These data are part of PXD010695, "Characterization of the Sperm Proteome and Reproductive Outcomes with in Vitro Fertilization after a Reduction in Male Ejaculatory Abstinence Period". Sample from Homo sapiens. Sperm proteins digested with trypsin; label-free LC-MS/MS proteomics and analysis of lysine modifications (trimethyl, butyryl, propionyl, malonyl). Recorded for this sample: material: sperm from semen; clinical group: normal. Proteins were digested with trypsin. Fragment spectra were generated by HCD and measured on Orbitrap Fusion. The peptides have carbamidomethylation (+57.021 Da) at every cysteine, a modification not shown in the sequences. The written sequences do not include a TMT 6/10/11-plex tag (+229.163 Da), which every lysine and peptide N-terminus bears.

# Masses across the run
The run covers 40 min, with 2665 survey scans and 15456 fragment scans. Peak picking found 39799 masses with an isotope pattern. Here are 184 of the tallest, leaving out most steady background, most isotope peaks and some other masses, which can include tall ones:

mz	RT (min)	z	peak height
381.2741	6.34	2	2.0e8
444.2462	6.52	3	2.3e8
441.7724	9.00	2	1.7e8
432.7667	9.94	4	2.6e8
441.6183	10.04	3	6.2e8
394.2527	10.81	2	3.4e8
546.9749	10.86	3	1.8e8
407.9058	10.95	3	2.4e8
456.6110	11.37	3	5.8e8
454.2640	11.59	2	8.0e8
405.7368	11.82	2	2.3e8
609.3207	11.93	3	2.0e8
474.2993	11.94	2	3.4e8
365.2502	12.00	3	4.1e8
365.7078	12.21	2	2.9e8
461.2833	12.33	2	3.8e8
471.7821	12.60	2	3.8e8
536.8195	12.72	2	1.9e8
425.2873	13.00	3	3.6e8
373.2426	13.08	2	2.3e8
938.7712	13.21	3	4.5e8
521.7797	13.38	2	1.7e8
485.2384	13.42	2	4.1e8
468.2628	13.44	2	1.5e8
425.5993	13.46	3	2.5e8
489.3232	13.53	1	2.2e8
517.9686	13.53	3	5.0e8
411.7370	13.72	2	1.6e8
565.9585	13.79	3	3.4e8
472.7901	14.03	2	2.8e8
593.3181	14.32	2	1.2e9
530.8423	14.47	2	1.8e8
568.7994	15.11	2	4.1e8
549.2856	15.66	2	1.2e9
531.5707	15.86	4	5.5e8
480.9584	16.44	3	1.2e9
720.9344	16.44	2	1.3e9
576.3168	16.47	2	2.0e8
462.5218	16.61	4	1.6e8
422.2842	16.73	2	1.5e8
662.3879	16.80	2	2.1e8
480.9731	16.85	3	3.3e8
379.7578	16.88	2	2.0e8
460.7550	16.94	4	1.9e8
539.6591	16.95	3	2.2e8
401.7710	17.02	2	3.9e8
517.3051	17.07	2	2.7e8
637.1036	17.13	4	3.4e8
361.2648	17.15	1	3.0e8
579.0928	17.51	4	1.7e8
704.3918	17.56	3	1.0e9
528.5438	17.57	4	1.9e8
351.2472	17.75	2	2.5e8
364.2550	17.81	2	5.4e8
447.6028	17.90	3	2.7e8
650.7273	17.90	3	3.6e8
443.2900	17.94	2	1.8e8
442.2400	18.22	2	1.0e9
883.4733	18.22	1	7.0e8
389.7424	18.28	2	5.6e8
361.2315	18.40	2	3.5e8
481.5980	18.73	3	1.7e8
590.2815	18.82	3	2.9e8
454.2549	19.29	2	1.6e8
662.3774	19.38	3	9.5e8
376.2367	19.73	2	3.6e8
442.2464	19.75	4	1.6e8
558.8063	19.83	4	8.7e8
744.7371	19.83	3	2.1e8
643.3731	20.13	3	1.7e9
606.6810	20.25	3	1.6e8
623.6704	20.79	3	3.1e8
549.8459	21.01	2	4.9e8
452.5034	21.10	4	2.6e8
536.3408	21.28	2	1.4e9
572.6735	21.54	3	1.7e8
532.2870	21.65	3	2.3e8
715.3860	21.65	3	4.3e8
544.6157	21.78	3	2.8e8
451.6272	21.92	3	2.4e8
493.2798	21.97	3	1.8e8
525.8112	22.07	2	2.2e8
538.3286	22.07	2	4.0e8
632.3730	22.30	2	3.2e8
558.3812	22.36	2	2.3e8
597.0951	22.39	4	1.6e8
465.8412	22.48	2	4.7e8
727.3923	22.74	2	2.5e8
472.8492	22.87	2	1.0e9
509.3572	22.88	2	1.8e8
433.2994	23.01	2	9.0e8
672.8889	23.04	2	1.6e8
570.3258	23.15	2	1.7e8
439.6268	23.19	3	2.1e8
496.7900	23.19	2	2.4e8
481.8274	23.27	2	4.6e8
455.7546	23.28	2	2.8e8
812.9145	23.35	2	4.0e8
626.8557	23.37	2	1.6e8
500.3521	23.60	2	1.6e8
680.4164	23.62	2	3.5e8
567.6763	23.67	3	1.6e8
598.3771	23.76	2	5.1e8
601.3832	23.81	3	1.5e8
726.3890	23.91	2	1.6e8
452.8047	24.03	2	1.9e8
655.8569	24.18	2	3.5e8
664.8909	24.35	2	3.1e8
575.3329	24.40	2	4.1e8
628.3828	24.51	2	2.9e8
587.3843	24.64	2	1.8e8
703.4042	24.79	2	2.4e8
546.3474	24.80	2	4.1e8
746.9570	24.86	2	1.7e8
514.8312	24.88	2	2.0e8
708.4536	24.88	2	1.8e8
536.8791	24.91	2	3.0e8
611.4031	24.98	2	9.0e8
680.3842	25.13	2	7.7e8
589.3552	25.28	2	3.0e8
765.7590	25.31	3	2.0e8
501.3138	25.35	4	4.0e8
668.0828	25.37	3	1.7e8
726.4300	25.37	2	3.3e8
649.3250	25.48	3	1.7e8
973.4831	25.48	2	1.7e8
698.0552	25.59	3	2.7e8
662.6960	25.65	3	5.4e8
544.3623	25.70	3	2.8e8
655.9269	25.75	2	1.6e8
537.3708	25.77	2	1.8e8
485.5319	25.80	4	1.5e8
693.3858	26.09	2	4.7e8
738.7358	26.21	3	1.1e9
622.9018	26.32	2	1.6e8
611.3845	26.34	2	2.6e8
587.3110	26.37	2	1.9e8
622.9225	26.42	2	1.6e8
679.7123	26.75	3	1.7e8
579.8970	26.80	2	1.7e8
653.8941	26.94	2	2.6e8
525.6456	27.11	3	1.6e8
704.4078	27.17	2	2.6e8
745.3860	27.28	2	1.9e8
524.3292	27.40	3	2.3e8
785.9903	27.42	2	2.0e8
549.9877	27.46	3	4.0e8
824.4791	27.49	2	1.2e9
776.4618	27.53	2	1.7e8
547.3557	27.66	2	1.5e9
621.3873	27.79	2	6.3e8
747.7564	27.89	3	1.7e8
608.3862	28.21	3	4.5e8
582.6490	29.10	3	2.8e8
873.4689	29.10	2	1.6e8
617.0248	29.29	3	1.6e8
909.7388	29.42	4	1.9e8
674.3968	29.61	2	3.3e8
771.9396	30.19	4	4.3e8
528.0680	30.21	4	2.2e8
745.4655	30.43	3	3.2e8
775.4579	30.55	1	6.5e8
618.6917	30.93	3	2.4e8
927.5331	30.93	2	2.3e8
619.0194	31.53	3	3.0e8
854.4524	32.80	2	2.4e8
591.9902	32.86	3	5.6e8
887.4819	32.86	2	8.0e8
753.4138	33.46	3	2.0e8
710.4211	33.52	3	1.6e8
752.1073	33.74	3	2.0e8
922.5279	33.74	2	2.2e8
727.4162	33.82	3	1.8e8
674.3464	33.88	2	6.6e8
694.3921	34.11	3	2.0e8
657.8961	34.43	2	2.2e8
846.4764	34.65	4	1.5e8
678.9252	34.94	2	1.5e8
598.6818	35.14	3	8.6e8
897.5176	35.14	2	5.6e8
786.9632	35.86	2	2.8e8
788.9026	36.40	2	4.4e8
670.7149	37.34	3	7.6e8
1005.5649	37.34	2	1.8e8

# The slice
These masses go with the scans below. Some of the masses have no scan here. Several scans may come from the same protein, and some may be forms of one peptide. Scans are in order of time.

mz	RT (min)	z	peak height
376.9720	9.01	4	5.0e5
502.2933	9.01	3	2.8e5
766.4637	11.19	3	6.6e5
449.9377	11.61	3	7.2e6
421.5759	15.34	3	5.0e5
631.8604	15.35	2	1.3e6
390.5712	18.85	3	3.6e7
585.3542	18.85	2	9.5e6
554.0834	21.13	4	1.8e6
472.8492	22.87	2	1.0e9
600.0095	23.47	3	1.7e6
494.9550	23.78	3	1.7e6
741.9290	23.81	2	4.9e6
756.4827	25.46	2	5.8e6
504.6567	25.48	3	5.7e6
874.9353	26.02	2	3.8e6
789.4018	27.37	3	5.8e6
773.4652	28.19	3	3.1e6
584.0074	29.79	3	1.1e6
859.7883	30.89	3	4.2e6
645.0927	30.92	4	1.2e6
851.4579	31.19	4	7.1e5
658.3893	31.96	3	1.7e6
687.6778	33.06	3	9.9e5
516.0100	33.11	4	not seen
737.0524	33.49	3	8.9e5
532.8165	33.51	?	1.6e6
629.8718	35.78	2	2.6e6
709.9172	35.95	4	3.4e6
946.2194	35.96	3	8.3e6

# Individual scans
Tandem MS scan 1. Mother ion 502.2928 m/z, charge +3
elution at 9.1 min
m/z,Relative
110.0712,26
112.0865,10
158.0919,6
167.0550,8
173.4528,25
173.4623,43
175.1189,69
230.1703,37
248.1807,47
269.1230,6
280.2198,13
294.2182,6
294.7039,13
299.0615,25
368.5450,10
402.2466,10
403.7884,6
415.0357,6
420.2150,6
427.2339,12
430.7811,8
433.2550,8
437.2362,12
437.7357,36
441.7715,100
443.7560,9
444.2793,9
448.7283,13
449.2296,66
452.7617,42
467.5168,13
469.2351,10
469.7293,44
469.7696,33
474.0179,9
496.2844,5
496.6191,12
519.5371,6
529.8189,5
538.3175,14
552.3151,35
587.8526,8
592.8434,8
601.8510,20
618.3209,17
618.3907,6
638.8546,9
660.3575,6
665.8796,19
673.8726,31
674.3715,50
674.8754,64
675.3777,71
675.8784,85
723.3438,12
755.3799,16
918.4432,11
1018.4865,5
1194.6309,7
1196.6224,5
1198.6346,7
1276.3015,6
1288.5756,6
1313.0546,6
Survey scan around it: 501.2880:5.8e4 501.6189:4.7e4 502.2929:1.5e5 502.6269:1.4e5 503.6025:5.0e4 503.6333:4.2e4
Peak labels: 175.1189 (y1) | 402.2466 (y3) | 618.3209 (y5) | 755.3799 (y6) | 918.4432 (y7) | 294.2182 (b1²⁺) | 444.2793 (b3²⁺) | 552.3151 (b5²⁺) | 601.8510 (b6²⁺) | 665.8796 (b7²⁺) | 158.0919 (y1-NH3) | 592.8434 (b6-H2O²⁺) | 496.2844 (prec-H2O³⁺) | 496.6191 (prec-NH3³⁺) | 110.0712 (immonium H) | 112.0865 (immonium R-NH3) | 230.1703 (whole tag)
Likeliest peptide: KYHSEVQR
P(correct): 99%
Alternatives: none close

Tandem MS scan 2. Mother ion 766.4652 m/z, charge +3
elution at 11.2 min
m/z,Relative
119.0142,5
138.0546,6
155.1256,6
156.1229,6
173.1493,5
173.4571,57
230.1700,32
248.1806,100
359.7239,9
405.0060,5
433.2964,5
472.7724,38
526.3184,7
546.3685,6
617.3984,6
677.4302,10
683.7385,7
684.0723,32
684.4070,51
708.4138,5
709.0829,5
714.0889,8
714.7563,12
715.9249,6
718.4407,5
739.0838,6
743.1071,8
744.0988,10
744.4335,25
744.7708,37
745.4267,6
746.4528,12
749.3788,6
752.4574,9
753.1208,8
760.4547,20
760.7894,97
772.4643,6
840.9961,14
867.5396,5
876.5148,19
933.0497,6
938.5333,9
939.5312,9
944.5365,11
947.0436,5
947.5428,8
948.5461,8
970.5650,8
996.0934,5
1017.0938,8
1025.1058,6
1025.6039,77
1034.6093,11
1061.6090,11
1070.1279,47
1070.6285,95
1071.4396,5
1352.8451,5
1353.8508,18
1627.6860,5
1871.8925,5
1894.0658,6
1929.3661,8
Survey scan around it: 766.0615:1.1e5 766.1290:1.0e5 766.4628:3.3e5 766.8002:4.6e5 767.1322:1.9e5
Peak labels: none
Likeliest peptide: unassigned

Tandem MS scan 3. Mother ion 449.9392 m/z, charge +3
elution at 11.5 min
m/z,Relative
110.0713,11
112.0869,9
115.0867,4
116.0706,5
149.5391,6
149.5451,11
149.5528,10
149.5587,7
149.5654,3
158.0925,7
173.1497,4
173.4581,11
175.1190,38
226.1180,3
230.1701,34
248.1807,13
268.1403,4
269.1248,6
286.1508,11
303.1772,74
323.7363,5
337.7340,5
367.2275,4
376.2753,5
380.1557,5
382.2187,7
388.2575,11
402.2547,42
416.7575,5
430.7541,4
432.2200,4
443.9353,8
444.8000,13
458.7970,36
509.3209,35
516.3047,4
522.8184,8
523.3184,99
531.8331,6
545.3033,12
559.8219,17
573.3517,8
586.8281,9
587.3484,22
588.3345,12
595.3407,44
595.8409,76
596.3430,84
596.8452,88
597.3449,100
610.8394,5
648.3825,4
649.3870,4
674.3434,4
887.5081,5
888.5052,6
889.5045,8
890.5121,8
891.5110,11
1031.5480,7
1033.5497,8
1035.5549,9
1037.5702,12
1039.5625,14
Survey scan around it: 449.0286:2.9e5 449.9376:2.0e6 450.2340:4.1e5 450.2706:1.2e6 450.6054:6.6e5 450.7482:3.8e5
Peak labels: 175.1190 (y1) | 303.1772 (y2) | 432.2200 (y3) | 545.3033 (y4) | 674.3434 (y5) | 516.3047 (y6²⁺) | 337.7340 (b2²⁺) | 402.2547 (b3²⁺) | 458.7970 (b4²⁺) | 523.3184 (b5²⁺) | 587.3484 (b6²⁺) | 158.0925 (y1-NH3) | 286.1508 (y2-NH3) | 443.9353 (prec-H2O³⁺) | 112.0869 (immonium R-NH3) | 230.1701 (whole tag)
Likeliest peptide: SKELEQR
P(correct): 99%
Alternatives: none close

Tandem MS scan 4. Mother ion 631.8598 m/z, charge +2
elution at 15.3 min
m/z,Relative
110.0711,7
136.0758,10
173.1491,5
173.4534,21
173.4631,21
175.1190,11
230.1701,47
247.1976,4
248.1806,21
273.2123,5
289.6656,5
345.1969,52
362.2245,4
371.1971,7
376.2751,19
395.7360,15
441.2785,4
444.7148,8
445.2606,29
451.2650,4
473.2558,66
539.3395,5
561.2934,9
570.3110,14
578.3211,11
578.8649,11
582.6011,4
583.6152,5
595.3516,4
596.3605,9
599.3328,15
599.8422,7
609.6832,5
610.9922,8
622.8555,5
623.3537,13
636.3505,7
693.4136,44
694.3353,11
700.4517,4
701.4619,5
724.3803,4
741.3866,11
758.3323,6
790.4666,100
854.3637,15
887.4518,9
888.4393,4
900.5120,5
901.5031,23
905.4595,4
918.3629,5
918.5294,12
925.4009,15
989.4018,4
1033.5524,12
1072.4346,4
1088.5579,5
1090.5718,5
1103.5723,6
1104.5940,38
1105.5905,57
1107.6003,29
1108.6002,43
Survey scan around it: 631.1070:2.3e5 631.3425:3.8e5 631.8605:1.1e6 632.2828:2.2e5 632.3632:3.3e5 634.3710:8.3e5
Peak labels: 376.2751 (y1) | 539.3395 (y2) | 596.3605 (y3) | 693.4136 (y4) | 790.4666 (y5) | 395.7360 (y5²⁺) | 918.5294 (y6) | 345.1969 (b1) | 473.2558 (b2) | 570.3110 (b3) | 724.3803 (b5) | 887.4518 (b6) | 901.5031 (y6-NH3) | 445.2606 (a2) | 622.8555 (prec-H2O²⁺) | 623.3537 (prec-NH3²⁺) | 136.0758 (immonium Y) | 230.1701 (whole tag)
Likeliest peptide: DQPPGYK
P(correct): 99%
Alternatives: none close

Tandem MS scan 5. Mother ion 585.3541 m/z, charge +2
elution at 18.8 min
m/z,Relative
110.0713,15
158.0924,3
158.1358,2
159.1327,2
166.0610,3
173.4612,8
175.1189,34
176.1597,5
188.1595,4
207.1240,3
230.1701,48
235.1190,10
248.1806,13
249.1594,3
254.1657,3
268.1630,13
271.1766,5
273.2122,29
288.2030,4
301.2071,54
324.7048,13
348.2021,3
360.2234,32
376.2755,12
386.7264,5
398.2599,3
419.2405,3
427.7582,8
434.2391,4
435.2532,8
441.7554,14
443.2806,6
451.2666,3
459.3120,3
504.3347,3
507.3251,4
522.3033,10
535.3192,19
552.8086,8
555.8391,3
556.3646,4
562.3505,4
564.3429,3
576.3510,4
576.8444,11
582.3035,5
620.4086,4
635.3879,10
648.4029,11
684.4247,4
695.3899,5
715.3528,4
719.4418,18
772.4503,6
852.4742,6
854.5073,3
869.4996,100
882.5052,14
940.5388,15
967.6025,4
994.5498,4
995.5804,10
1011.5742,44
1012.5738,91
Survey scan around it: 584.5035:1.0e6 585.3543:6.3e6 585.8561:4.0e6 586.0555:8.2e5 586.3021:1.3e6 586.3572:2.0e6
Peak labels: 175.1189 (y1) | 288.2030 (y2) | 451.2666 (y3) | 522.3033 (y4) | 635.3879 (y5) | 772.4503 (y6) | 386.7264 (y6²⁺) | 869.4996 (y7) | 435.2532 (y7²⁺) | 301.2071 (b1) | 398.2599 (b2) | 535.3192 (b3) | 648.4029 (b4) | 324.7048 (b4²⁺) | 719.4418 (b5) | 360.2234 (b5²⁺) | 882.5052 (b6) | 441.7554 (b6²⁺) | 995.5804 (b7) | 158.0924 (y1-NH3) | 271.1766 (y2-NH3) | 434.2391 (y3-NH3) | 852.4742 (y7-NH3) | 273.2122 (a1) | 507.3251 (a3) | 620.4086 (a4) | 854.5073 (a6) | 576.3510 (prec-H2O²⁺) | 576.8444 (prec-NH3²⁺) | 207.1240 (PH-CO internal) | 235.1190 (PH internal) | 348.2021 (PHL internal) | 419.2405 (PHLA internal) | 582.3035 (PHLAY internal) | 695.3899 (PHLAYL internal) | 110.0713 (immonium H) | 230.1701 (whole tag)
Likeliest peptide: APHLAYLR
P(correct): 99%
Alternatives: none close

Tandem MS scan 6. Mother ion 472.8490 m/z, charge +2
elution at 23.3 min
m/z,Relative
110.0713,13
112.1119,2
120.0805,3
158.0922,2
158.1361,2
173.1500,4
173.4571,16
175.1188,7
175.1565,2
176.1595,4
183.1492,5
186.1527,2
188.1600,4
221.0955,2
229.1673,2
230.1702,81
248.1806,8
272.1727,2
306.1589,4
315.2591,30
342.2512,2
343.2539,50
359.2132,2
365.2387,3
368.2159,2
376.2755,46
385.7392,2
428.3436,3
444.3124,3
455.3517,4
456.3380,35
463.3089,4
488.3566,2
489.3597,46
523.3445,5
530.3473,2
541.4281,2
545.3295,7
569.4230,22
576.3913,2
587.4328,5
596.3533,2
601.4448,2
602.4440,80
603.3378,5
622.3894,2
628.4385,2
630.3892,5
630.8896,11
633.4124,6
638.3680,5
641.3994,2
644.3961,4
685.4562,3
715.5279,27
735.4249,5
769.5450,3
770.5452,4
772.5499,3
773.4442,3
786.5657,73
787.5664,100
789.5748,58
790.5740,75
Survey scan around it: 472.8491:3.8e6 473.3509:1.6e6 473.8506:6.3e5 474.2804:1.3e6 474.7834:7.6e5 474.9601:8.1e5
Peak labels: none
Likeliest peptide: no reliable match

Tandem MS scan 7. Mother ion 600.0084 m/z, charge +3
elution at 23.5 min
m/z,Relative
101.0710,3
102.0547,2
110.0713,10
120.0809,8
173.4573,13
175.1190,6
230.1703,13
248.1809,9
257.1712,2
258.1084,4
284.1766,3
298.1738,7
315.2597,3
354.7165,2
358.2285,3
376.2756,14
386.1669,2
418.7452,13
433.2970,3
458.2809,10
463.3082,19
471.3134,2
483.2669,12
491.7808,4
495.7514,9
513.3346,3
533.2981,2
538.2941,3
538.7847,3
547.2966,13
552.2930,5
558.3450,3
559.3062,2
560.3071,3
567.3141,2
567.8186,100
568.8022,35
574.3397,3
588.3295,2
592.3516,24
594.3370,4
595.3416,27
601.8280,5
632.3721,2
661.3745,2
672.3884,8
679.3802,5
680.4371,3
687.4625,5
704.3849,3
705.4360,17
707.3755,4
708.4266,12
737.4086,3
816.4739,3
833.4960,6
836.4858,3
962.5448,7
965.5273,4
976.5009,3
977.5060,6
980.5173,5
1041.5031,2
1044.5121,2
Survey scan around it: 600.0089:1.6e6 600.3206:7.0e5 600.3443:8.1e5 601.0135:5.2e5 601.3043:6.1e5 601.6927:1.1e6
Peak labels: 376.2756 (y1) | 463.3082 (y2) | 592.3516 (y3) | 705.4360 (y4) | 833.4960 (y5) | 962.5448 (y6) | 458.2809 (b2) | 595.3416 (b3) | 298.1738 (b3²⁺) | 708.4266 (b4) | 354.7165 (b4²⁺) | 836.4858 (b5) | 418.7452 (b5²⁺) | 965.5273 (b6) | 483.2669 (b6²⁺) | 547.2966 (b7²⁺) | 574.3397 (y3-H2O) | 816.4739 (y5-NH3) | 538.2941 (b7-H2O²⁺) | 538.7847 (b7-NH3²⁺) | 315.2597 (a1) | 594.3370 (prec-NH3³⁺) | 258.1084 (QE internal) | 386.1669 (QEQ internal) | 101.0710 (immonium Q) | 102.0547 (immonium E) | 110.0713 (immonium H) | 230.1703 (whole tag)
Likeliest peptide: LDHIQEQLESK
P(correct): 99%
Alternatives: none close

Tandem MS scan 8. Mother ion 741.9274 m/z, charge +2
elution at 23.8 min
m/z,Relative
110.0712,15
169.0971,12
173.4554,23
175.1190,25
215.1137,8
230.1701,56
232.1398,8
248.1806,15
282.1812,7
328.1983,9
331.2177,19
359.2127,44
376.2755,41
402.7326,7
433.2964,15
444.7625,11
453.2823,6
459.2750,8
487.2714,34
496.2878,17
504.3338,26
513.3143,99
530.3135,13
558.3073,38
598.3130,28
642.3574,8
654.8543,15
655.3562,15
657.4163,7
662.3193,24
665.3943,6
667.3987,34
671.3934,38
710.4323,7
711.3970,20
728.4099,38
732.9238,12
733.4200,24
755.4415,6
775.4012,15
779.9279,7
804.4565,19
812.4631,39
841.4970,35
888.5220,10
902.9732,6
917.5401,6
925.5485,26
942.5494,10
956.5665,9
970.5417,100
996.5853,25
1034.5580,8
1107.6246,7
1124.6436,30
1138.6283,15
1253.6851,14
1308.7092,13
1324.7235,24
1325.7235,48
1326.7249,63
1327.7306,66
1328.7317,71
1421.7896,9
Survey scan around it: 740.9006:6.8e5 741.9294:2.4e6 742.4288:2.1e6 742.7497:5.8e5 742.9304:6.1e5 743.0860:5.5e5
Peak labels: 175.1190 (y1) | 232.1398 (y2) | 513.3143 (y5) | 642.3574 (y6) | 755.4415 (y7) | 812.4631 (y8) | 925.5485 (y9) | 996.5853 (y10) | 1124.6436 (y11) | 359.2127 (b1) | 487.2714 (b2) | 558.3073 (b3) | 671.3934 (b4) | 728.4099 (b5) | 841.4970 (b6) | 970.5417 (b7) | 1138.6283 (b9) | 215.1137 (y2-NH3) | 328.1983 (y3-NH3) | 496.2878 (y5-NH3) | 1107.6246 (y11-NH3) | 331.2177 (a1) | 459.2750 (a2) | 530.3135 (a3) | 942.5494 (a7) | 732.9238 (prec-H2O²⁺) | 733.4200 (prec-NH3²⁺) | 169.0971 (PA internal) | 282.1812 (PAL internal) | 230.1701 (whole tag)
Likeliest peptide: EQALGLEPALGR
P(correct): 99%
Alternatives: none close
Further peaks fit a co-eluting peptide: DKADFCIIHYAGK [z=3] - 376.2755 (y1) | 433.2964 (y2) | 504.3338 (y3) | 667.3987 (y4) | 804.4565 (y5) | 888.5220 (b4) | 917.5401 (y6) | 1308.7092 (b7) | 1421.7896 (b8)

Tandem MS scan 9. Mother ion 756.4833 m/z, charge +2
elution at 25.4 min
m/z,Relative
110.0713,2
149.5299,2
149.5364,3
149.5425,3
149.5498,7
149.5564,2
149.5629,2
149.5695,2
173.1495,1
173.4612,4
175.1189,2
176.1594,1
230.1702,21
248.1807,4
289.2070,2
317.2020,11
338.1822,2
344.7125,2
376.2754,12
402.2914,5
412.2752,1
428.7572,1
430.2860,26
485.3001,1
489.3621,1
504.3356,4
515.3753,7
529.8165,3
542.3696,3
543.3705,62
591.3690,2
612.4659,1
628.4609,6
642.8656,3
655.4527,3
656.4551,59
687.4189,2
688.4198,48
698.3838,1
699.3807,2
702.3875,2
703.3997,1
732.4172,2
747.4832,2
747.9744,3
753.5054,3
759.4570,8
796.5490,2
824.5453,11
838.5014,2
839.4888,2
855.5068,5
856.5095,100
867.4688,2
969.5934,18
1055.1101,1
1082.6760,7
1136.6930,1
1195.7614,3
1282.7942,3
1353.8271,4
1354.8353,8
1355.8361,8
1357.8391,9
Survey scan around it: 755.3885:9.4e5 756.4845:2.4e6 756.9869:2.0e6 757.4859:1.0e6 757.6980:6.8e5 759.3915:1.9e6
Peak labels: 376.2754 (y1) | 504.3356 (y2) | 591.3690 (y3) | 688.4198 (y4) | 759.4570 (y5) | 856.5095 (y6) | 428.7572 (y6²⁺) | 969.5934 (y7) | 485.3001 (y7²⁺) | 1082.6760 (y8) | 1195.7614 (y9) | 317.2020 (b1) | 430.2860 (b2) | 543.3705 (b3) | 656.4551 (b4) | 753.5054 (b5) | 824.5453 (b6) | 1136.6930 (b9) | 838.5014 (y6-H2O) | 839.4888 (y6-NH3) | 412.2752 (b2-H2O) | 289.2070 (a1) | 402.2914 (a2) | 515.3753 (a3) | 628.4609 (a4) | 796.5490 (a6) | 747.4832 (prec-H2O²⁺) | 747.9744 (prec-NH3²⁺) | 230.1702 (whole tag)
Likeliest peptide: SLLLPAPSQK
P(correct): 99%
Alternatives: none close

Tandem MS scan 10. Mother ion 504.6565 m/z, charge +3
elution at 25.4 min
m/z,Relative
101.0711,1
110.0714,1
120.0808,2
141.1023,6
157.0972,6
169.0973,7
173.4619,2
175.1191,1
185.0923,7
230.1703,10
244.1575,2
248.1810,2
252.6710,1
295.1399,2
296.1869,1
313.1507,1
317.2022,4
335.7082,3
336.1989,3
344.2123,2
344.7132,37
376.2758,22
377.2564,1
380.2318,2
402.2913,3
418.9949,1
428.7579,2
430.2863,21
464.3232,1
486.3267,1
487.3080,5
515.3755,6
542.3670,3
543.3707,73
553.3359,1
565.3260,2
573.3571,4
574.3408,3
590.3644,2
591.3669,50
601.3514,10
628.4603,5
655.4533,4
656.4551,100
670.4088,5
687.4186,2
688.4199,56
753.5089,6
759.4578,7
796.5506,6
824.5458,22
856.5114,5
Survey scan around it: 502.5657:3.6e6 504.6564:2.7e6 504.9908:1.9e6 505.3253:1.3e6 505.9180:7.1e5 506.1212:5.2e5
The same neutral mass as scan 9, at another charge and at about the same time. The peaks in common include that scan's b5, b6, y1, y3, y4, y5, y6 and y6²⁺.
Peak labels: 376.2758 (y1) | 252.6710 (y2²⁺) | 591.3669 (y3) | 296.1869 (y3²⁺) | 688.4199 (y4) | 344.7132 (y4²⁺) | 759.4578 (y5) | 380.2318 (y5²⁺) | 856.5114 (y6) | 428.7579 (y6²⁺) | 317.2022 (b1) | 430.2863 (b2) | 543.3707 (b3) | 656.4551 (b4) | 753.5089 (b5) | 824.5458 (b6) | 486.3267 (y2-H2O) | 487.3080 (y2-NH3) | 244.1575 (y2-NH3²⁺) | 573.3571 (y3-H2O) | 574.3408 (y3-NH3) | 670.4088 (y4-H2O) | 335.7082 (y4-H2O²⁺) | 336.1989 (y4-NH3²⁺) | 402.2913 (a2) | 515.3755 (a3) | 628.4603 (a4) | 796.5506 (a6) | 141.1023 (PA-CO internal) | 157.0972 (PS-CO internal) | 169.0973 (PA internal) | 185.0923 (PS internal) | 295.1399 (PSQ-H2O internal) | 313.1507 (PSQ internal) | 101.0711 (immonium Q) | 230.1703 (whole tag)
Likeliest peptide: SLLLPAPSQK
P(correct): 99%
Alternatives: none close

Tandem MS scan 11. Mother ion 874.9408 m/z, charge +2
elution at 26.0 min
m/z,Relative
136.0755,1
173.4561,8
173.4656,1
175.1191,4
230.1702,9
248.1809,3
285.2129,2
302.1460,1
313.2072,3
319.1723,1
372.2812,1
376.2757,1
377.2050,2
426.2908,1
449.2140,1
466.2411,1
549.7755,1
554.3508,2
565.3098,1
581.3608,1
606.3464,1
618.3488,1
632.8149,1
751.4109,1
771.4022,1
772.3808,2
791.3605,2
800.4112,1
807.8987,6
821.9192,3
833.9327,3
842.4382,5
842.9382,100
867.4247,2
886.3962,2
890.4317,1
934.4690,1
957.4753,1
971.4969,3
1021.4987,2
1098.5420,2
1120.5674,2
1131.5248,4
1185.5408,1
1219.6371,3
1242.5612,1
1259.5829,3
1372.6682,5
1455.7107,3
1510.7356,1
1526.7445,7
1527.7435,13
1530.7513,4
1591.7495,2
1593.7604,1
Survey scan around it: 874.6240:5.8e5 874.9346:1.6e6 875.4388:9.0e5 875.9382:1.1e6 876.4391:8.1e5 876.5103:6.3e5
Peak labels: 175.1191 (y1) | 319.1723 (y3) | 466.2411 (y4) | 565.3098 (y5) | 751.4109 (y7) | 971.4969 (y9) | 1131.5248 (y10) | 1259.5829 (y11) | 1372.6682 (y12) | 377.2050 (b1) | 618.3488 (b3) | 302.1460 (y3-NH3) | 449.2140 (y4-NH3) | 1242.5612 (y11-NH3) | 426.2908 (b2-CH4SO) | 554.3508 (b3-CH4SO) | 771.4022 (b5-CH4SO) | 934.4690 (b6-CH4SO) | 1021.4987 (b7-CH4SO) | 1120.5674 (b8-CH4SO) | 1219.6371 (b9-CH4SO) | 842.9382 (prec-CH4SO²⁺) | 136.0755 (immonium Y) | 230.1702 (whole tag)
Likeliest peptide: M(+15.99)LQCGYSVVFGSR
P(correct): 90%
Alternatives: none close

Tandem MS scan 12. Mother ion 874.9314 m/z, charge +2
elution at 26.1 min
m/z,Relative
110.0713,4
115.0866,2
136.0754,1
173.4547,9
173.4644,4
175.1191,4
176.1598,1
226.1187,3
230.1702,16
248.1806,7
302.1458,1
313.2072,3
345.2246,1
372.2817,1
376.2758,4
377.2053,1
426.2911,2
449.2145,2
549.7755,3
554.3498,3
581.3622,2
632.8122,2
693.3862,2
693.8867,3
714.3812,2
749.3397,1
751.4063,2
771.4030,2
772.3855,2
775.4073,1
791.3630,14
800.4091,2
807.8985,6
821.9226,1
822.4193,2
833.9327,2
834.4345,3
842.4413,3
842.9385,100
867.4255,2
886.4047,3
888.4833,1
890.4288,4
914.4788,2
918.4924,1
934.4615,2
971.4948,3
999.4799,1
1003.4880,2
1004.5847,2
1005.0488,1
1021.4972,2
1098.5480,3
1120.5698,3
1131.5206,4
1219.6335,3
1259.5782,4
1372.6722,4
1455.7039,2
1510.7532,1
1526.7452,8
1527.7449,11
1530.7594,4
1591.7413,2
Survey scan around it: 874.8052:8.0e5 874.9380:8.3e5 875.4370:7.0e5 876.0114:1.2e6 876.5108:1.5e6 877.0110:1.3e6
Same precursor as scan 11 and at about the same time. Recurring here: scan 11's b1, y1, y7, y9, y10, y11 and y12.
Peak labels: 175.1191 (y1) | 751.4063 (y7) | 914.4788 (y8) | 971.4948 (y9) | 1131.5206 (y10) | 1259.5782 (y11) | 1372.6722 (y12) | 377.2053 (b1) | 302.1458 (y3-NH3) | 449.2145 (y4-NH3) | 426.2911 (b2-CH4SO) | 554.3498 (b3-CH4SO) | 714.3812 (b4-CH4SO) | 771.4030 (b5-CH4SO) | 934.4615 (b6-CH4SO) | 1021.4972 (b7-CH4SO) | 1120.5698 (b8-CH4SO) | 1219.6335 (b9-CH4SO) | 1510.7532 (b12-CH4SO) | 842.9385 (prec-CH4SO²⁺) | 136.0754 (immonium Y) | 230.1702 (whole tag)
Likeliest peptide: M(+15.99)LQCGYSVVFGSR
P(correct): 90%
Alternatives: none close

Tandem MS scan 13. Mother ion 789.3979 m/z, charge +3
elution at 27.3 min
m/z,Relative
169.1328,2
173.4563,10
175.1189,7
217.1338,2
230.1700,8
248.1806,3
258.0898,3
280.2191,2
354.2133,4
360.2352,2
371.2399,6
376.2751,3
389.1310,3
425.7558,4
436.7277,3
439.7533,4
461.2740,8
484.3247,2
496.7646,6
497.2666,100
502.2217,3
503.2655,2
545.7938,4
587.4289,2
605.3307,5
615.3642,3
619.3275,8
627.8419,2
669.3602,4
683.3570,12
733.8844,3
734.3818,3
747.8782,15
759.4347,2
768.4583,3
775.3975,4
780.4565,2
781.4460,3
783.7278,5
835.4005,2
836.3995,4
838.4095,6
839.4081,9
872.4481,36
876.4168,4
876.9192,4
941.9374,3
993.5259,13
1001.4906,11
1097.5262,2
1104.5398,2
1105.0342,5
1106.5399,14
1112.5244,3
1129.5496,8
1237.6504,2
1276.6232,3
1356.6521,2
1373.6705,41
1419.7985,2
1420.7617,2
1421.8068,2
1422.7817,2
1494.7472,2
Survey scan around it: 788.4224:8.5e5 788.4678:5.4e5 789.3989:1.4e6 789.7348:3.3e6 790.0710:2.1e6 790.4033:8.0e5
Peak labels: 175.1189 (y1) | 371.2399 (y3) | 484.3247 (y4) | 615.3642 (y5) | 775.3975 (y6) | 872.4481 (y7) | 436.7277 (y7²⁺) | 1001.4906 (y8) | 1129.5496 (y9) | 1276.6232 (y10) | 1373.6705 (y11) | 587.4289 (b1) | 439.7533 (b3²⁺) | 993.5259 (b4) | 497.2666 (b4²⁺) | 545.7938 (b5²⁺) | 1237.6504 (b6) | 619.3275 (b6²⁺) | 683.3570 (b7²⁺) | 1494.7472 (b8) | 747.8782 (b8²⁺) | 876.4168 (b10²⁺) | 941.9374 (b11²⁺) | 354.2133 (y3-NH3) | 1112.5244 (y9-NH3) | 1356.6521 (y11-NH3) | 783.7278 (prec-NH3³⁺) | 258.0898 (PC internal) | 389.1310 (PCM internal) | 230.1700 (whole tag) | 876.9192 (b10²⁺ M+1)
Likeliest peptide: KCMDPFQEPCMLPVR
P(correct): 90%
Alternatives: none close

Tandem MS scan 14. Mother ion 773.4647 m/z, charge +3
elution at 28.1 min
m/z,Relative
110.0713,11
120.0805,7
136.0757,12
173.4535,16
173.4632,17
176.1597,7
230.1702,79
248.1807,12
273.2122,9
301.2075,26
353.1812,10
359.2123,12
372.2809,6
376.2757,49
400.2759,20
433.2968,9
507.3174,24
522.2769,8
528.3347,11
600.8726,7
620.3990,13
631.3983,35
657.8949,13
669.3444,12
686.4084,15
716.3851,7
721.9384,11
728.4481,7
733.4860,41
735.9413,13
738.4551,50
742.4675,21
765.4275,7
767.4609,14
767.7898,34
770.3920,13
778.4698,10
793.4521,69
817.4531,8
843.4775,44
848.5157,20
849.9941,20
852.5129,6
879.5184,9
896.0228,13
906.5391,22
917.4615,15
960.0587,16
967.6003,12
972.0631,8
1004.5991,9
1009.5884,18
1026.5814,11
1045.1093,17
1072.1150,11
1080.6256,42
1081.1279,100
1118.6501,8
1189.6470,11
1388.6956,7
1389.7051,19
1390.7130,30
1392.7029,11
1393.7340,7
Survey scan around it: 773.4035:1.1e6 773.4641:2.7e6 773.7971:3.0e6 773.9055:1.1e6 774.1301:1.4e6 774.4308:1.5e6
Peak labels: 376.2757 (y1) | 507.3174 (y2) | 620.3990 (y3) | 733.4860 (y4) | 848.5157 (y5) | 1004.5991 (y7) | 1118.6501 (y8) | 738.4551 (y9²⁺) | 852.5129 (y11²⁺) | 896.0228 (y12²⁺) | 960.0587 (y13²⁺) | 1009.5884 (y14²⁺) | 301.2075 (b1) | 400.2759 (b2) | 528.3347 (b3) | 728.4481 (b5) | 843.4775 (b6) | 600.8726 (b7²⁺) | 657.8949 (b8²⁺) | 686.4084 (b9²⁺) | 735.9413 (b10²⁺) | 793.4521 (b11²⁺) | 849.9941 (b12²⁺) | 906.5391 (b13²⁺) | 972.0631 (b14²⁺) | 273.2122 (a1) | 372.2809 (a2) | 767.4609 (prec-H2O³⁺) | 767.7898 (prec-NH3³⁺) | 230.1702 (whole tag)
Likeliest peptide: AVQSLDKNGVDLLMK
P(correct): 99%
Alternatives: none close

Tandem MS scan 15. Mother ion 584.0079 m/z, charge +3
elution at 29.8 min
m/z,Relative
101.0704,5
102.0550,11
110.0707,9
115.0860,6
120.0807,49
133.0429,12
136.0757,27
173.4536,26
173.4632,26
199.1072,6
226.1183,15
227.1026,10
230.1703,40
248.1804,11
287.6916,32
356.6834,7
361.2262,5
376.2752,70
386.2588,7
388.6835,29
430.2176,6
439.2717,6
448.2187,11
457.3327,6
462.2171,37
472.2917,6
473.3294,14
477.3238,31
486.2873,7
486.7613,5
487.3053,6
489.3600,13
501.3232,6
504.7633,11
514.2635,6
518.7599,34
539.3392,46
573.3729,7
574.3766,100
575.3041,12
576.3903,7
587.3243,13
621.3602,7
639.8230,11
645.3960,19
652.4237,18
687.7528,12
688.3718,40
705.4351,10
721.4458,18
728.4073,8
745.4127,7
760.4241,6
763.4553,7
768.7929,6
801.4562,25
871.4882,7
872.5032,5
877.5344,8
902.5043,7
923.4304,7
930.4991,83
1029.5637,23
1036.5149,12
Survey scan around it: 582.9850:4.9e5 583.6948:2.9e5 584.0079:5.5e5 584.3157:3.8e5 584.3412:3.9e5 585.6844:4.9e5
Peak labels: 376.2752 (y1) | 477.3238 (y2) | 574.3766 (y3) | 287.6916 (y3²⁺) | 721.4458 (y4) | 361.2262 (y4²⁺) | 587.3243 (b3) | 688.3718 (b4) | 801.4562 (b5) | 930.4991 (b6) | 1029.5637 (b7) | 902.5043 (a6) | 199.1072 (PT internal) | 102.0550 (immonium E) | 120.0807 (immonium F) | 230.1703 (whole tag)
Likeliest peptide: ELDTIEVFPTK
P(correct): 99%
Alternatives: none close

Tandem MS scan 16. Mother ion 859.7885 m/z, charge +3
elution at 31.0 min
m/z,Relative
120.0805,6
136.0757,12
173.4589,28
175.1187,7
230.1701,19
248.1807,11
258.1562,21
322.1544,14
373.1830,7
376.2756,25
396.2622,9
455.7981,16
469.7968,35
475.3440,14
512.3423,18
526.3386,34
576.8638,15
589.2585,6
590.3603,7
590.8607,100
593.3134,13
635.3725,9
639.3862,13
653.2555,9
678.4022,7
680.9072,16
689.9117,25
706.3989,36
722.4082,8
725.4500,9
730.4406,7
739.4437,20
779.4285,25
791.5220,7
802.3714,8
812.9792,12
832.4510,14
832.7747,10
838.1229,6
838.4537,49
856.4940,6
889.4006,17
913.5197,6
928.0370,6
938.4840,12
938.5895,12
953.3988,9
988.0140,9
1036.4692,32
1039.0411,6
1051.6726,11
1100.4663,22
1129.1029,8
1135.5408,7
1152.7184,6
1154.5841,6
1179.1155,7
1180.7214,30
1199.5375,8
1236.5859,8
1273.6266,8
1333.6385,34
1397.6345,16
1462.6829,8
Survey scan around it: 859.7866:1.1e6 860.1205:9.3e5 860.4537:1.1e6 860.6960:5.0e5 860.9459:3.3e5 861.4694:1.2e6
Peak labels: 175.1187 (y1) | 322.1544 (y2) | 653.2555 (y5) | 953.3988 (y8) | 1100.4663 (y9) | 1199.5375 (y10) | 1397.6345 (y12) | 791.5220 (b3) | 396.2622 (b3²⁺) | 938.5895 (b4) | 469.7968 (b4²⁺) | 1051.6726 (b5) | 526.3386 (b5²⁺) | 1180.7214 (b6) | 590.8607 (b6²⁺) | 639.3862 (b7²⁺) | 689.9117 (b8²⁺) | 739.4437 (b9²⁺) | 812.9792 (b10²⁺) | 856.4940 (b11²⁺) | 913.5197 (b12²⁺) | 258.1562 (y2-CH4SO) | 373.1830 (y3-CH4SO) | 589.2585 (y5-CH4SO) | 802.3714 (y7-CH4SO) | 889.4006 (y8-CH4SO) | 1036.4692 (y9-CH4SO) | 1135.5408 (y10-CH4SO) | 1236.5859 (y11-CH4SO) | 1333.6385 (y12-CH4SO) | 1462.6829 (y13-CH4SO) | 680.9072 (b8-H2O²⁺) | 730.4406 (b9-H2O²⁺) | 1152.7184 (a6) | 838.4537 (prec-CH4SO³⁺) | 120.0805 (immonium F) | 230.1701 (whole tag)
Likeliest peptide: KGFFIEPTVFSNVTDDM(+15.99)R
P(correct): 99%
Alternatives: none close
Further peaks fit a co-eluting peptide: EFSLPPCVDEKDVTYSYGLGSCVK [z=4] - 376.2756 (y1) | 475.3440 (y2) | 593.3134 (b3) | 635.3725 (y3) | 706.3989 (b4) | 722.4082 (y4) | 779.4285 (y5)

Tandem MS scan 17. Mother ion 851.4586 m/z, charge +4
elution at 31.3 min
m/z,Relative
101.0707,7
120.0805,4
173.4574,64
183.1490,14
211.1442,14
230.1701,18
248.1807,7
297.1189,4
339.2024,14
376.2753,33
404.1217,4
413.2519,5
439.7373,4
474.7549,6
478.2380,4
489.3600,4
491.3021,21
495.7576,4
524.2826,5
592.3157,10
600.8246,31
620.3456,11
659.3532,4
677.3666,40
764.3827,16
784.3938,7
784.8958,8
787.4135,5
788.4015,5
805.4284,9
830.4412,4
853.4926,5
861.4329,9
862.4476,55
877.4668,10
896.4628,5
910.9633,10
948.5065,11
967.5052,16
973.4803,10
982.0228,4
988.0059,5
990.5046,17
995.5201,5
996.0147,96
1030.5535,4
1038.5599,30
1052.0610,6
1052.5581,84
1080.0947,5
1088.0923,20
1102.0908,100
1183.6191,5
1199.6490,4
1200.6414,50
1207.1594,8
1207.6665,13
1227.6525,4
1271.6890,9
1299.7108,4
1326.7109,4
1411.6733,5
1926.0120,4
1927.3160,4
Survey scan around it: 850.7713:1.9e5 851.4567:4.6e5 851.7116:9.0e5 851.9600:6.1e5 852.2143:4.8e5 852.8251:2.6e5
Peak labels: 376.2753 (y1) | 491.3021 (y2) | 620.3456 (y3) | 677.3666 (y4) | 805.4284 (y5) | 862.4476 (y6) | 990.5046 (y7) | 495.7576 (y7²⁺) | 1200.6414 (y9) | 600.8246 (y9²⁺) | 1299.7108 (y10) | 764.3827 (b5) | 877.4668 (b6) | 948.5065 (b7) | 1411.6733 (b11) | 784.3938 (b12²⁺) | 861.4329 (b14²⁺) | 910.9633 (b15²⁺) | 967.5052 (b16²⁺) | 996.0147 (b17²⁺) | 1052.5581 (b18²⁺) | 1102.0908 (b19²⁺) | 1207.1594 (b21²⁺) | 659.3532 (y4-H2O) | 787.4135 (y5-H2O) | 788.4015 (y5-NH3) | 973.4803 (y7-NH3) | 1183.6191 (y9-NH3) | 592.3157 (y9-NH3²⁺) | 183.1490 (PL-CO internal) | 211.1442 (PL internal) | 339.2024 (PLQ internal) | 524.2826 (PLQGQ internal) | 101.0707 (immonium Q) | 120.0805 (immonium F) | 230.1701 (whole tag) | 784.8958 (b12²⁺ M+1) | 1207.6665 (b21²⁺ M+1)
Likeliest peptide: SSCSLIAFNSDRPGVLGIVPLQGQGEDK
P(correct): 99%
Alternatives: none close

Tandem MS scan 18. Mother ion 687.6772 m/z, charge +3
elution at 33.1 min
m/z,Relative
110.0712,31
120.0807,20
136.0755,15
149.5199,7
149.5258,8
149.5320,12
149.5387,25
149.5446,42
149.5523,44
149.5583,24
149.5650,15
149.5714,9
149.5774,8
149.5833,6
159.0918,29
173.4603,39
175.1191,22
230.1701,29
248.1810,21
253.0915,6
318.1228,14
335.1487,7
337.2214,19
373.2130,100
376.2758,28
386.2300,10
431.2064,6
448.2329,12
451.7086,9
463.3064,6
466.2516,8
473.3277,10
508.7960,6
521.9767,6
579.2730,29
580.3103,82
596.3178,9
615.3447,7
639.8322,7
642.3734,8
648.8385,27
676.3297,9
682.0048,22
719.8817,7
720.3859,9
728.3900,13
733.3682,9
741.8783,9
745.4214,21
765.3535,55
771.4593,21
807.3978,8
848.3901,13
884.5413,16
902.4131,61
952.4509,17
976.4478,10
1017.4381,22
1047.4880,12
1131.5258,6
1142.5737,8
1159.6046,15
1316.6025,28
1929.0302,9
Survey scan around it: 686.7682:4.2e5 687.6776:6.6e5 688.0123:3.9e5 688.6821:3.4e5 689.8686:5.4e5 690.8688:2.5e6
Peak labels: 175.1191 (y1) | 335.1487 (y2) | 448.2329 (y3) | 579.2730 (y4) | 765.3535 (y5) | 902.4131 (y6) | 451.7086 (y6²⁺) | 1017.4381 (y7) | 1316.6025 (y9) | 745.4214 (b4) | 373.2130 (b4²⁺) | 466.2516 (b5²⁺) | 1159.6046 (b7) | 580.3103 (b7²⁺) | 648.8385 (b8²⁺) | 741.8783 (b9²⁺) | 807.3978 (b10²⁺) | 318.1228 (y2-NH3) | 431.2064 (y3-NH3) | 728.3900 (b4-NH3) | 1142.5737 (b7-NH3) | 639.8322 (b8-H2O²⁺) | 733.3682 (b9-NH3²⁺) | 682.0048 (prec-NH3³⁺) | 253.0915 (DH internal) | 110.0712 (immonium H) | 120.0807 (immonium F) | 159.0918 (immonium W) | 230.1701 (whole tag)
Likeliest peptide: RFPDWLDHWMLCR
P(correct): 99%
Alternatives: none close

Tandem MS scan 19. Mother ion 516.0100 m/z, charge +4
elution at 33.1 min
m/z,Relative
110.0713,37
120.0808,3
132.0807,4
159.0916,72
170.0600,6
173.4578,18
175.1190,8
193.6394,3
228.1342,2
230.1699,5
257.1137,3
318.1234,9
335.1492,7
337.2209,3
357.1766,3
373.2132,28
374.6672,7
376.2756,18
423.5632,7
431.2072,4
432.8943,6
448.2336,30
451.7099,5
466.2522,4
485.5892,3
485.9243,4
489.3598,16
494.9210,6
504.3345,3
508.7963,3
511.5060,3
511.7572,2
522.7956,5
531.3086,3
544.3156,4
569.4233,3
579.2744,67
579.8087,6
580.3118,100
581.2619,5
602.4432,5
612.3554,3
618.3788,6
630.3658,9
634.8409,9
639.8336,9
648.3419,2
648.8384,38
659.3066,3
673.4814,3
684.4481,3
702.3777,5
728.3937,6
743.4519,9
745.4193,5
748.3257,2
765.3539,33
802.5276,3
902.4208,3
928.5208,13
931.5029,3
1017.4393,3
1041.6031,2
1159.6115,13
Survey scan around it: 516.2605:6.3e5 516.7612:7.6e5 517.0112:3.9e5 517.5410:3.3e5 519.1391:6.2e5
The same neutral mass as scan 18, in a different charge state and at about the same time. Recurring here: scan 18's y1, y2, y3, y4, y5, y6, y6²⁺ and y7.
Peak labels: 175.1190 (y1) | 335.1492 (y2) | 448.2336 (y3) | 579.2744 (y4) | 765.3539 (y5) | 902.4208 (y6) | 451.7099 (y6²⁺) | 1017.4393 (y7) | 193.6394 (b1²⁺) | 745.4193 (b4) | 373.2132 (b4²⁺) | 931.5029 (b5) | 466.2522 (b5²⁺) | 522.7956 (b6²⁺) | 1159.6115 (b7) | 580.3118 (b7²⁺) | 648.8384 (b8²⁺) | 432.8943 (b8³⁺) | 494.9210 (b9³⁺) | 318.1234 (y2-NH3) | 431.2072 (y3-NH3) | 748.3257 (y5-NH3) | 374.6672 (y5-NH3²⁺) | 728.3937 (b4-NH3) | 639.8336 (b8-H2O²⁺) | 511.5060 (prec-H2O⁴⁺) | 511.7572 (prec-NH3⁴⁺) | 110.0713 (immonium H) | 120.0808 (immonium F) | 159.0916 (immonium W) | 230.1699 (whole tag)
Likeliest peptide: RFPDWLDHWMLCR
P(correct): 99%
Alternatives: none close

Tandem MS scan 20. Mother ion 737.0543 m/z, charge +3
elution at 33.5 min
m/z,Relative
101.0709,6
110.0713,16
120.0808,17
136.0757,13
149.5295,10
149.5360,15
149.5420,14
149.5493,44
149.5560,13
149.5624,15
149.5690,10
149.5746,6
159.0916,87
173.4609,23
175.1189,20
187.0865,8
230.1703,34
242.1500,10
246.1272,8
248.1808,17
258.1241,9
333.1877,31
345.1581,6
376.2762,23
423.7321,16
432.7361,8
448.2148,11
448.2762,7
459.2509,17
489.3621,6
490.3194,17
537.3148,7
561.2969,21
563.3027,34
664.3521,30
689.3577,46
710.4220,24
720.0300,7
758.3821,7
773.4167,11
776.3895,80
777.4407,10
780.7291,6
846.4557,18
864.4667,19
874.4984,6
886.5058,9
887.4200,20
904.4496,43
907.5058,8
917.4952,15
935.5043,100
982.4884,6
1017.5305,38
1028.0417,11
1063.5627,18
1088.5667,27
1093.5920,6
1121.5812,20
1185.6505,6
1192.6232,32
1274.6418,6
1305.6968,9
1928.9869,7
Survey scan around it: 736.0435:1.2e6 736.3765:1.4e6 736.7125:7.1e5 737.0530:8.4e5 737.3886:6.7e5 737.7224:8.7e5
Peak labels: 175.1189 (y1) | 333.1877 (y3) | 448.2148 (y4) | 561.2969 (y5) | 689.3577 (y7) | 776.3895 (y8) | 904.4496 (y9) | 1017.5305 (y10) | 1088.5667 (y11) | 1274.6418 (y12) | 448.2762 (b2) | 563.3027 (b3) | 664.3521 (b4) | 777.4407 (b5) | 864.4667 (b6) | 935.5043 (b7) | 1121.5812 (b8) | 1192.6232 (b9) | 1305.6968 (b10) | 758.3821 (y8-H2O) | 887.4200 (y9-NH3) | 846.4557 (b6-H2O) | 917.4952 (b7-H2O) | 907.5058 (a7) | 1093.5920 (a8) | 242.1500 (LQ internal) | 258.1241 (AW internal) | 345.1581 (SAW internal) | 101.0709 (immonium Q) | 120.0808 (immonium F) | 159.0916 (immonium W) | 230.1703 (whole tag)
Likeliest peptide: AFN(+0.98)TISAWALQSGALDASR
P(correct): 99%
Alternatives: none close

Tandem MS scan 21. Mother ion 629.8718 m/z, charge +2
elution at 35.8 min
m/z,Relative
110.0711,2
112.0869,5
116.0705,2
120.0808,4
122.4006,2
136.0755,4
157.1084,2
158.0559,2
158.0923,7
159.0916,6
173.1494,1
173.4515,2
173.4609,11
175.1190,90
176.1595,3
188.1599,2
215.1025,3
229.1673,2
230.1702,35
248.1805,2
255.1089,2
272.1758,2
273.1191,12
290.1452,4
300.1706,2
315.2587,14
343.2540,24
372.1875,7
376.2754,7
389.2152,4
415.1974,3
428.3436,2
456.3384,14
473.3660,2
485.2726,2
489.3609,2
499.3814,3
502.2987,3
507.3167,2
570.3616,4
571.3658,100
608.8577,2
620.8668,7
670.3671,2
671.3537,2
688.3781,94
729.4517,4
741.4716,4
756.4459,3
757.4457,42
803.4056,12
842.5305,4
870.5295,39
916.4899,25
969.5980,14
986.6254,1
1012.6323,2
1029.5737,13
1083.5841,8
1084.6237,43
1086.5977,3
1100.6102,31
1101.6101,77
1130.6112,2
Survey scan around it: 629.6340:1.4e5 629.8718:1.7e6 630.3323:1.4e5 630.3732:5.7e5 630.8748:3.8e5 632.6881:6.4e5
Peak labels: 175.1190 (y1) | 290.1452 (y2) | 389.2152 (y3) | 502.2987 (y4) | 688.3781 (y5) | 803.4056 (y6) | 916.4899 (y7) | 343.2540 (b1) | 456.3384 (b2) | 571.3658 (b3) | 757.4457 (b4) | 870.5295 (b5) | 969.5980 (b6) | 1084.6237 (b7) | 157.1084 (y1-H2O) | 158.0923 (y1-NH3) | 273.1191 (y2-NH3) | 372.1875 (y3-NH3) | 485.2726 (y4-NH3) | 670.3671 (y5-H2O) | 671.3537 (y5-NH3) | 315.2587 (a1) | 428.3436 (a2) | 729.4517 (a4) | 842.5305 (a5) | 620.8668 (prec-H2O²⁺) | 215.1025 (VD internal) | 272.1758 (WL-CO internal) | 300.1706 (WL internal) | 415.1974 (LDW internal) | 112.0869 (immonium R-NH3) | 159.0916 (immonium W) | 230.1702 (whole tag)
Likeliest peptide: LLDWLVDR
P(correct): 99%
Alternatives: none close

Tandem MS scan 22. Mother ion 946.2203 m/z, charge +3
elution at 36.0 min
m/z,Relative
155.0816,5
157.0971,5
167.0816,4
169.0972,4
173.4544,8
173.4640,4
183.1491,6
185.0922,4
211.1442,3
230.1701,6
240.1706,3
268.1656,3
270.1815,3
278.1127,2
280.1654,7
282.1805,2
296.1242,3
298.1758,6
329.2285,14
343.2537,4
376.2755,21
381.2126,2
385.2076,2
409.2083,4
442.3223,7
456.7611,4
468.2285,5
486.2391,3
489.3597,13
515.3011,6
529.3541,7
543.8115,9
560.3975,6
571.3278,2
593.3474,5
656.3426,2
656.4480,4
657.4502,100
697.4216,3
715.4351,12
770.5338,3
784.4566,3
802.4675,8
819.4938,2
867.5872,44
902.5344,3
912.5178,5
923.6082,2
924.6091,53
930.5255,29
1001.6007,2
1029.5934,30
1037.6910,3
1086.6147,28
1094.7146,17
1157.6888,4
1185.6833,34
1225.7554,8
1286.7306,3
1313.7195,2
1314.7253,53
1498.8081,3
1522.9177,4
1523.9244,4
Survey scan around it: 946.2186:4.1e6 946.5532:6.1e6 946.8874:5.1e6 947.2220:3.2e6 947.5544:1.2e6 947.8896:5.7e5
Peak labels: 376.2755 (y1) | 489.3597 (y2) | 560.3975 (y3) | 657.4502 (y4) | 329.2285 (y4²⁺) | 770.5338 (y5) | 867.5872 (y6) | 924.6091 (y7) | 1037.6910 (y8) | 1094.7146 (y9) | 1225.7554 (y10) | 1522.9177 (y13) | 343.2537 (b1) | 442.3223 (b2) | 529.3541 (b3) | 715.4351 (b4) | 802.4675 (b5) | 930.5255 (b6) | 1029.5934 (b7) | 1086.6147 (b8) | 1185.6833 (b9) | 1314.7253 (b10) | 1498.8081 (b12) | 697.4216 (b4-H2O) | 784.4566 (b5-H2O) | 912.5178 (b6-H2O) | 902.5344 (a6) | 1001.6007 (a7) | 1157.6888 (a9) | 1286.7306 (a10) | 155.0816 (GP internal) | 157.0971 (VG internal) | 167.0816 (PS-H2O internal) | 169.0972 (PA internal) | 183.1491 (PI-CO internal) | 185.0922 (PS internal) | 211.1442 (PI internal) | 268.1656 (IGP internal) | 280.1654 (PSI-H2O internal) | 282.1805 (IPA internal) | 298.1758 (PSI internal) | 385.2076 (VGVE internal) | 486.2391 (PSIMG internal) | 230.1701 (whole tag) | 1523.9244 (y13 M+1)
Likeliest peptide: IVSWSQVGVEPSIMGIGPIPAIK
P(correct): 99%
Alternatives: none close

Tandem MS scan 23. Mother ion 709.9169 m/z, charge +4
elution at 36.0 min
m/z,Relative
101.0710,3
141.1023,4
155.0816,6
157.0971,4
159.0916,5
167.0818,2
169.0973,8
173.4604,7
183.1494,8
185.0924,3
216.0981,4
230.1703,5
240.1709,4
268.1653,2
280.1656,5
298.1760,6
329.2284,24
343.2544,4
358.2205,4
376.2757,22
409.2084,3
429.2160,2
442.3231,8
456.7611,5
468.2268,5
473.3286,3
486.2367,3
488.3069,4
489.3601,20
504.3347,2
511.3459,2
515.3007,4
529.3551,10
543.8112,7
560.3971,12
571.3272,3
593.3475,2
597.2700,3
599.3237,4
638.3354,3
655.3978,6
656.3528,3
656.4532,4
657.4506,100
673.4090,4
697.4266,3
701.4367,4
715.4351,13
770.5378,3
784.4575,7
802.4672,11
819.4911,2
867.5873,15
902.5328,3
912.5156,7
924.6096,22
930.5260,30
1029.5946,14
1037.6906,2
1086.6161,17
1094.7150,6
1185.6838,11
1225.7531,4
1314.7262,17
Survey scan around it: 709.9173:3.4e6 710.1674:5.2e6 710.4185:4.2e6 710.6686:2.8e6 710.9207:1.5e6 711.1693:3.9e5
The same neutral mass as scan 22, at another charge and at about the same time. Shared peaks include scan 22's y4, y4²⁺, y5, y6, y7, y8, y9 and y10.
Peak labels: 376.2757 (y1) | 489.3601 (y2) | 560.3971 (y3) | 657.4506 (y4) | 329.2284 (y4²⁺) | 770.5378 (y5) | 867.5873 (y6) | 924.6096 (y7) | 1037.6906 (y8) | 1094.7150 (y9) | 1225.7531 (y10) | 343.2544 (b1) | 442.3231 (b2) | 529.3551 (b3) | 715.4351 (b4) | 802.4672 (b5) | 930.5260 (b6) | 1029.5946 (b7) | 1086.6161 (b8) | 1185.6838 (b9) | 1314.7262 (b10) | 511.3459 (b3-H2O) | 697.4266 (b4-H2O) | 784.4575 (b5-H2O) | 912.5156 (b6-H2O) | 902.5328 (a6) | 141.1023 (PA-CO internal) | 155.0816 (GP internal) | 157.0971 (VG internal) | 167.0818 (PS-H2O internal) | 169.0973 (PA internal) | 185.0924 (PS internal) | 216.0981 (SQ internal) | 268.1653 (IGP internal) | 280.1656 (PSI-H2O internal) | 298.1760 (PSI internal) | 429.2160 (PSIM internal) | 486.2367 (PSIMG internal) | 599.3237 (PSIMGI internal) | 101.0710 (immonium Q) | 159.0916 (immonium W) | 230.1703 (whole tag)
Likeliest peptide: IVSWSQVGVEPSIMGIGPIPAIK
P(correct): 99%
Alternatives: none close

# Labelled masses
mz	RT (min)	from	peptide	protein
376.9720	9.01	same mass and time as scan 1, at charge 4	KYHSEVQR	CCDC150
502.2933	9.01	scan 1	KYHSEVQR	CCDC150
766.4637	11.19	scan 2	unknown	-
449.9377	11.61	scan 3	SKELEQR	GARIN5B
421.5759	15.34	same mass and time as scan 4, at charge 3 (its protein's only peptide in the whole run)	DQPPGYK	MGAM (or a close relative) (rests on one peptide)
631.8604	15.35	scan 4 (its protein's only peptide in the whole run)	DQPPGYK	MGAM (or a close relative) (rests on one peptide)
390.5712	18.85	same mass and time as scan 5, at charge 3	APHLAYLR	ACAT2
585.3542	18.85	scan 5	APHLAYLR	ACAT2
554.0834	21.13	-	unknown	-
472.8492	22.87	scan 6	unknown	-
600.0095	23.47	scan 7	LDHIQEQLESK	CCDC150
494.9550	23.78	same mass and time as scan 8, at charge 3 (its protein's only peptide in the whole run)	EQALGLEPALGR	LIPE (rests on one peptide)
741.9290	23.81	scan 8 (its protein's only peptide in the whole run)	EQALGLEPALGR	LIPE (rests on one peptide)
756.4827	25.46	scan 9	SLLLPAPSQK	GARIN5B
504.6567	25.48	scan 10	SLLLPAPSQK	GARIN5B
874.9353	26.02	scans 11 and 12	M(+15.99)LQCGYSVVFGSR	STEAP4
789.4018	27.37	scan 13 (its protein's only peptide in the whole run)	KCMDPFQEPCMLPVR	WFDC8 (rests on one peptide)
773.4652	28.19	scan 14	AVQSLDKNGVDLLMK	ARPC5
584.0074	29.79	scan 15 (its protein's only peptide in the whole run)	ELDTIEVFPTK	ABHD17A (rests on one peptide)
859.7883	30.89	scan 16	KGFFIEPTVFSNVTDDM(+15.99)R	ALDH1A2
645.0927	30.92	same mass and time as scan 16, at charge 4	KGFFIEPTVFSNVTDDM(+15.99)R	ALDH1A2
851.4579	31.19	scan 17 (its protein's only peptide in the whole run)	SSCSLIAFNSDRPGVLGIVPLQGQGEDK	CORO7 (rests on one peptide)
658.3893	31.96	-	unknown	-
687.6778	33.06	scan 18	RFPDWLDHWMLCR	STEAP4
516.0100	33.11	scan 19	RFPDWLDHWMLCR	STEAP4
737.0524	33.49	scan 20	AFN(+0.98)TISAWALQSGALDASR	STEAP4
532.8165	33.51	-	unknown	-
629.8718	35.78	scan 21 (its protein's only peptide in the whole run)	LLDWLVDR	CDK5RAP3 (rests on one peptide)
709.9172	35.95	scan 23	IVSWSQVGVEPSIMGIGPIPAIK	ACAT2
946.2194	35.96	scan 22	IVSWSQVGVEPSIMGIGPIPAIK	ACAT2

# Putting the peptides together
- Scans 1 and 7: 2 peptides of Coiled-coil domain-containing protein 150 (CCDC150, Q8NCX0). These scans cover residues 789-799 and 1093-1100 of its 1101 residues.
- Scans 3, 9 and 10: 2 peptides of Golgi-associated RAB2 interactor protein 5B (GARIN5B, Q8N5Q1). These scans cover residues 529-538 and 663-669 of its 922 residues.
- Scans 5, 22 and 23: 2 peptides of Acetyl-CoA acetyltransferase, cytosolic (ACAT2, Q9BWD1). These scans cover residues 125-132 and 280-302 of its 397 residues.
- Scans 11, 12, 18, 19 and 20: 3 peptides of Metalloreductase STEAP4 (STEAP4, Q687X5). These scans cover residues 38-50, 133-151 and 278-290 of its 459 residues.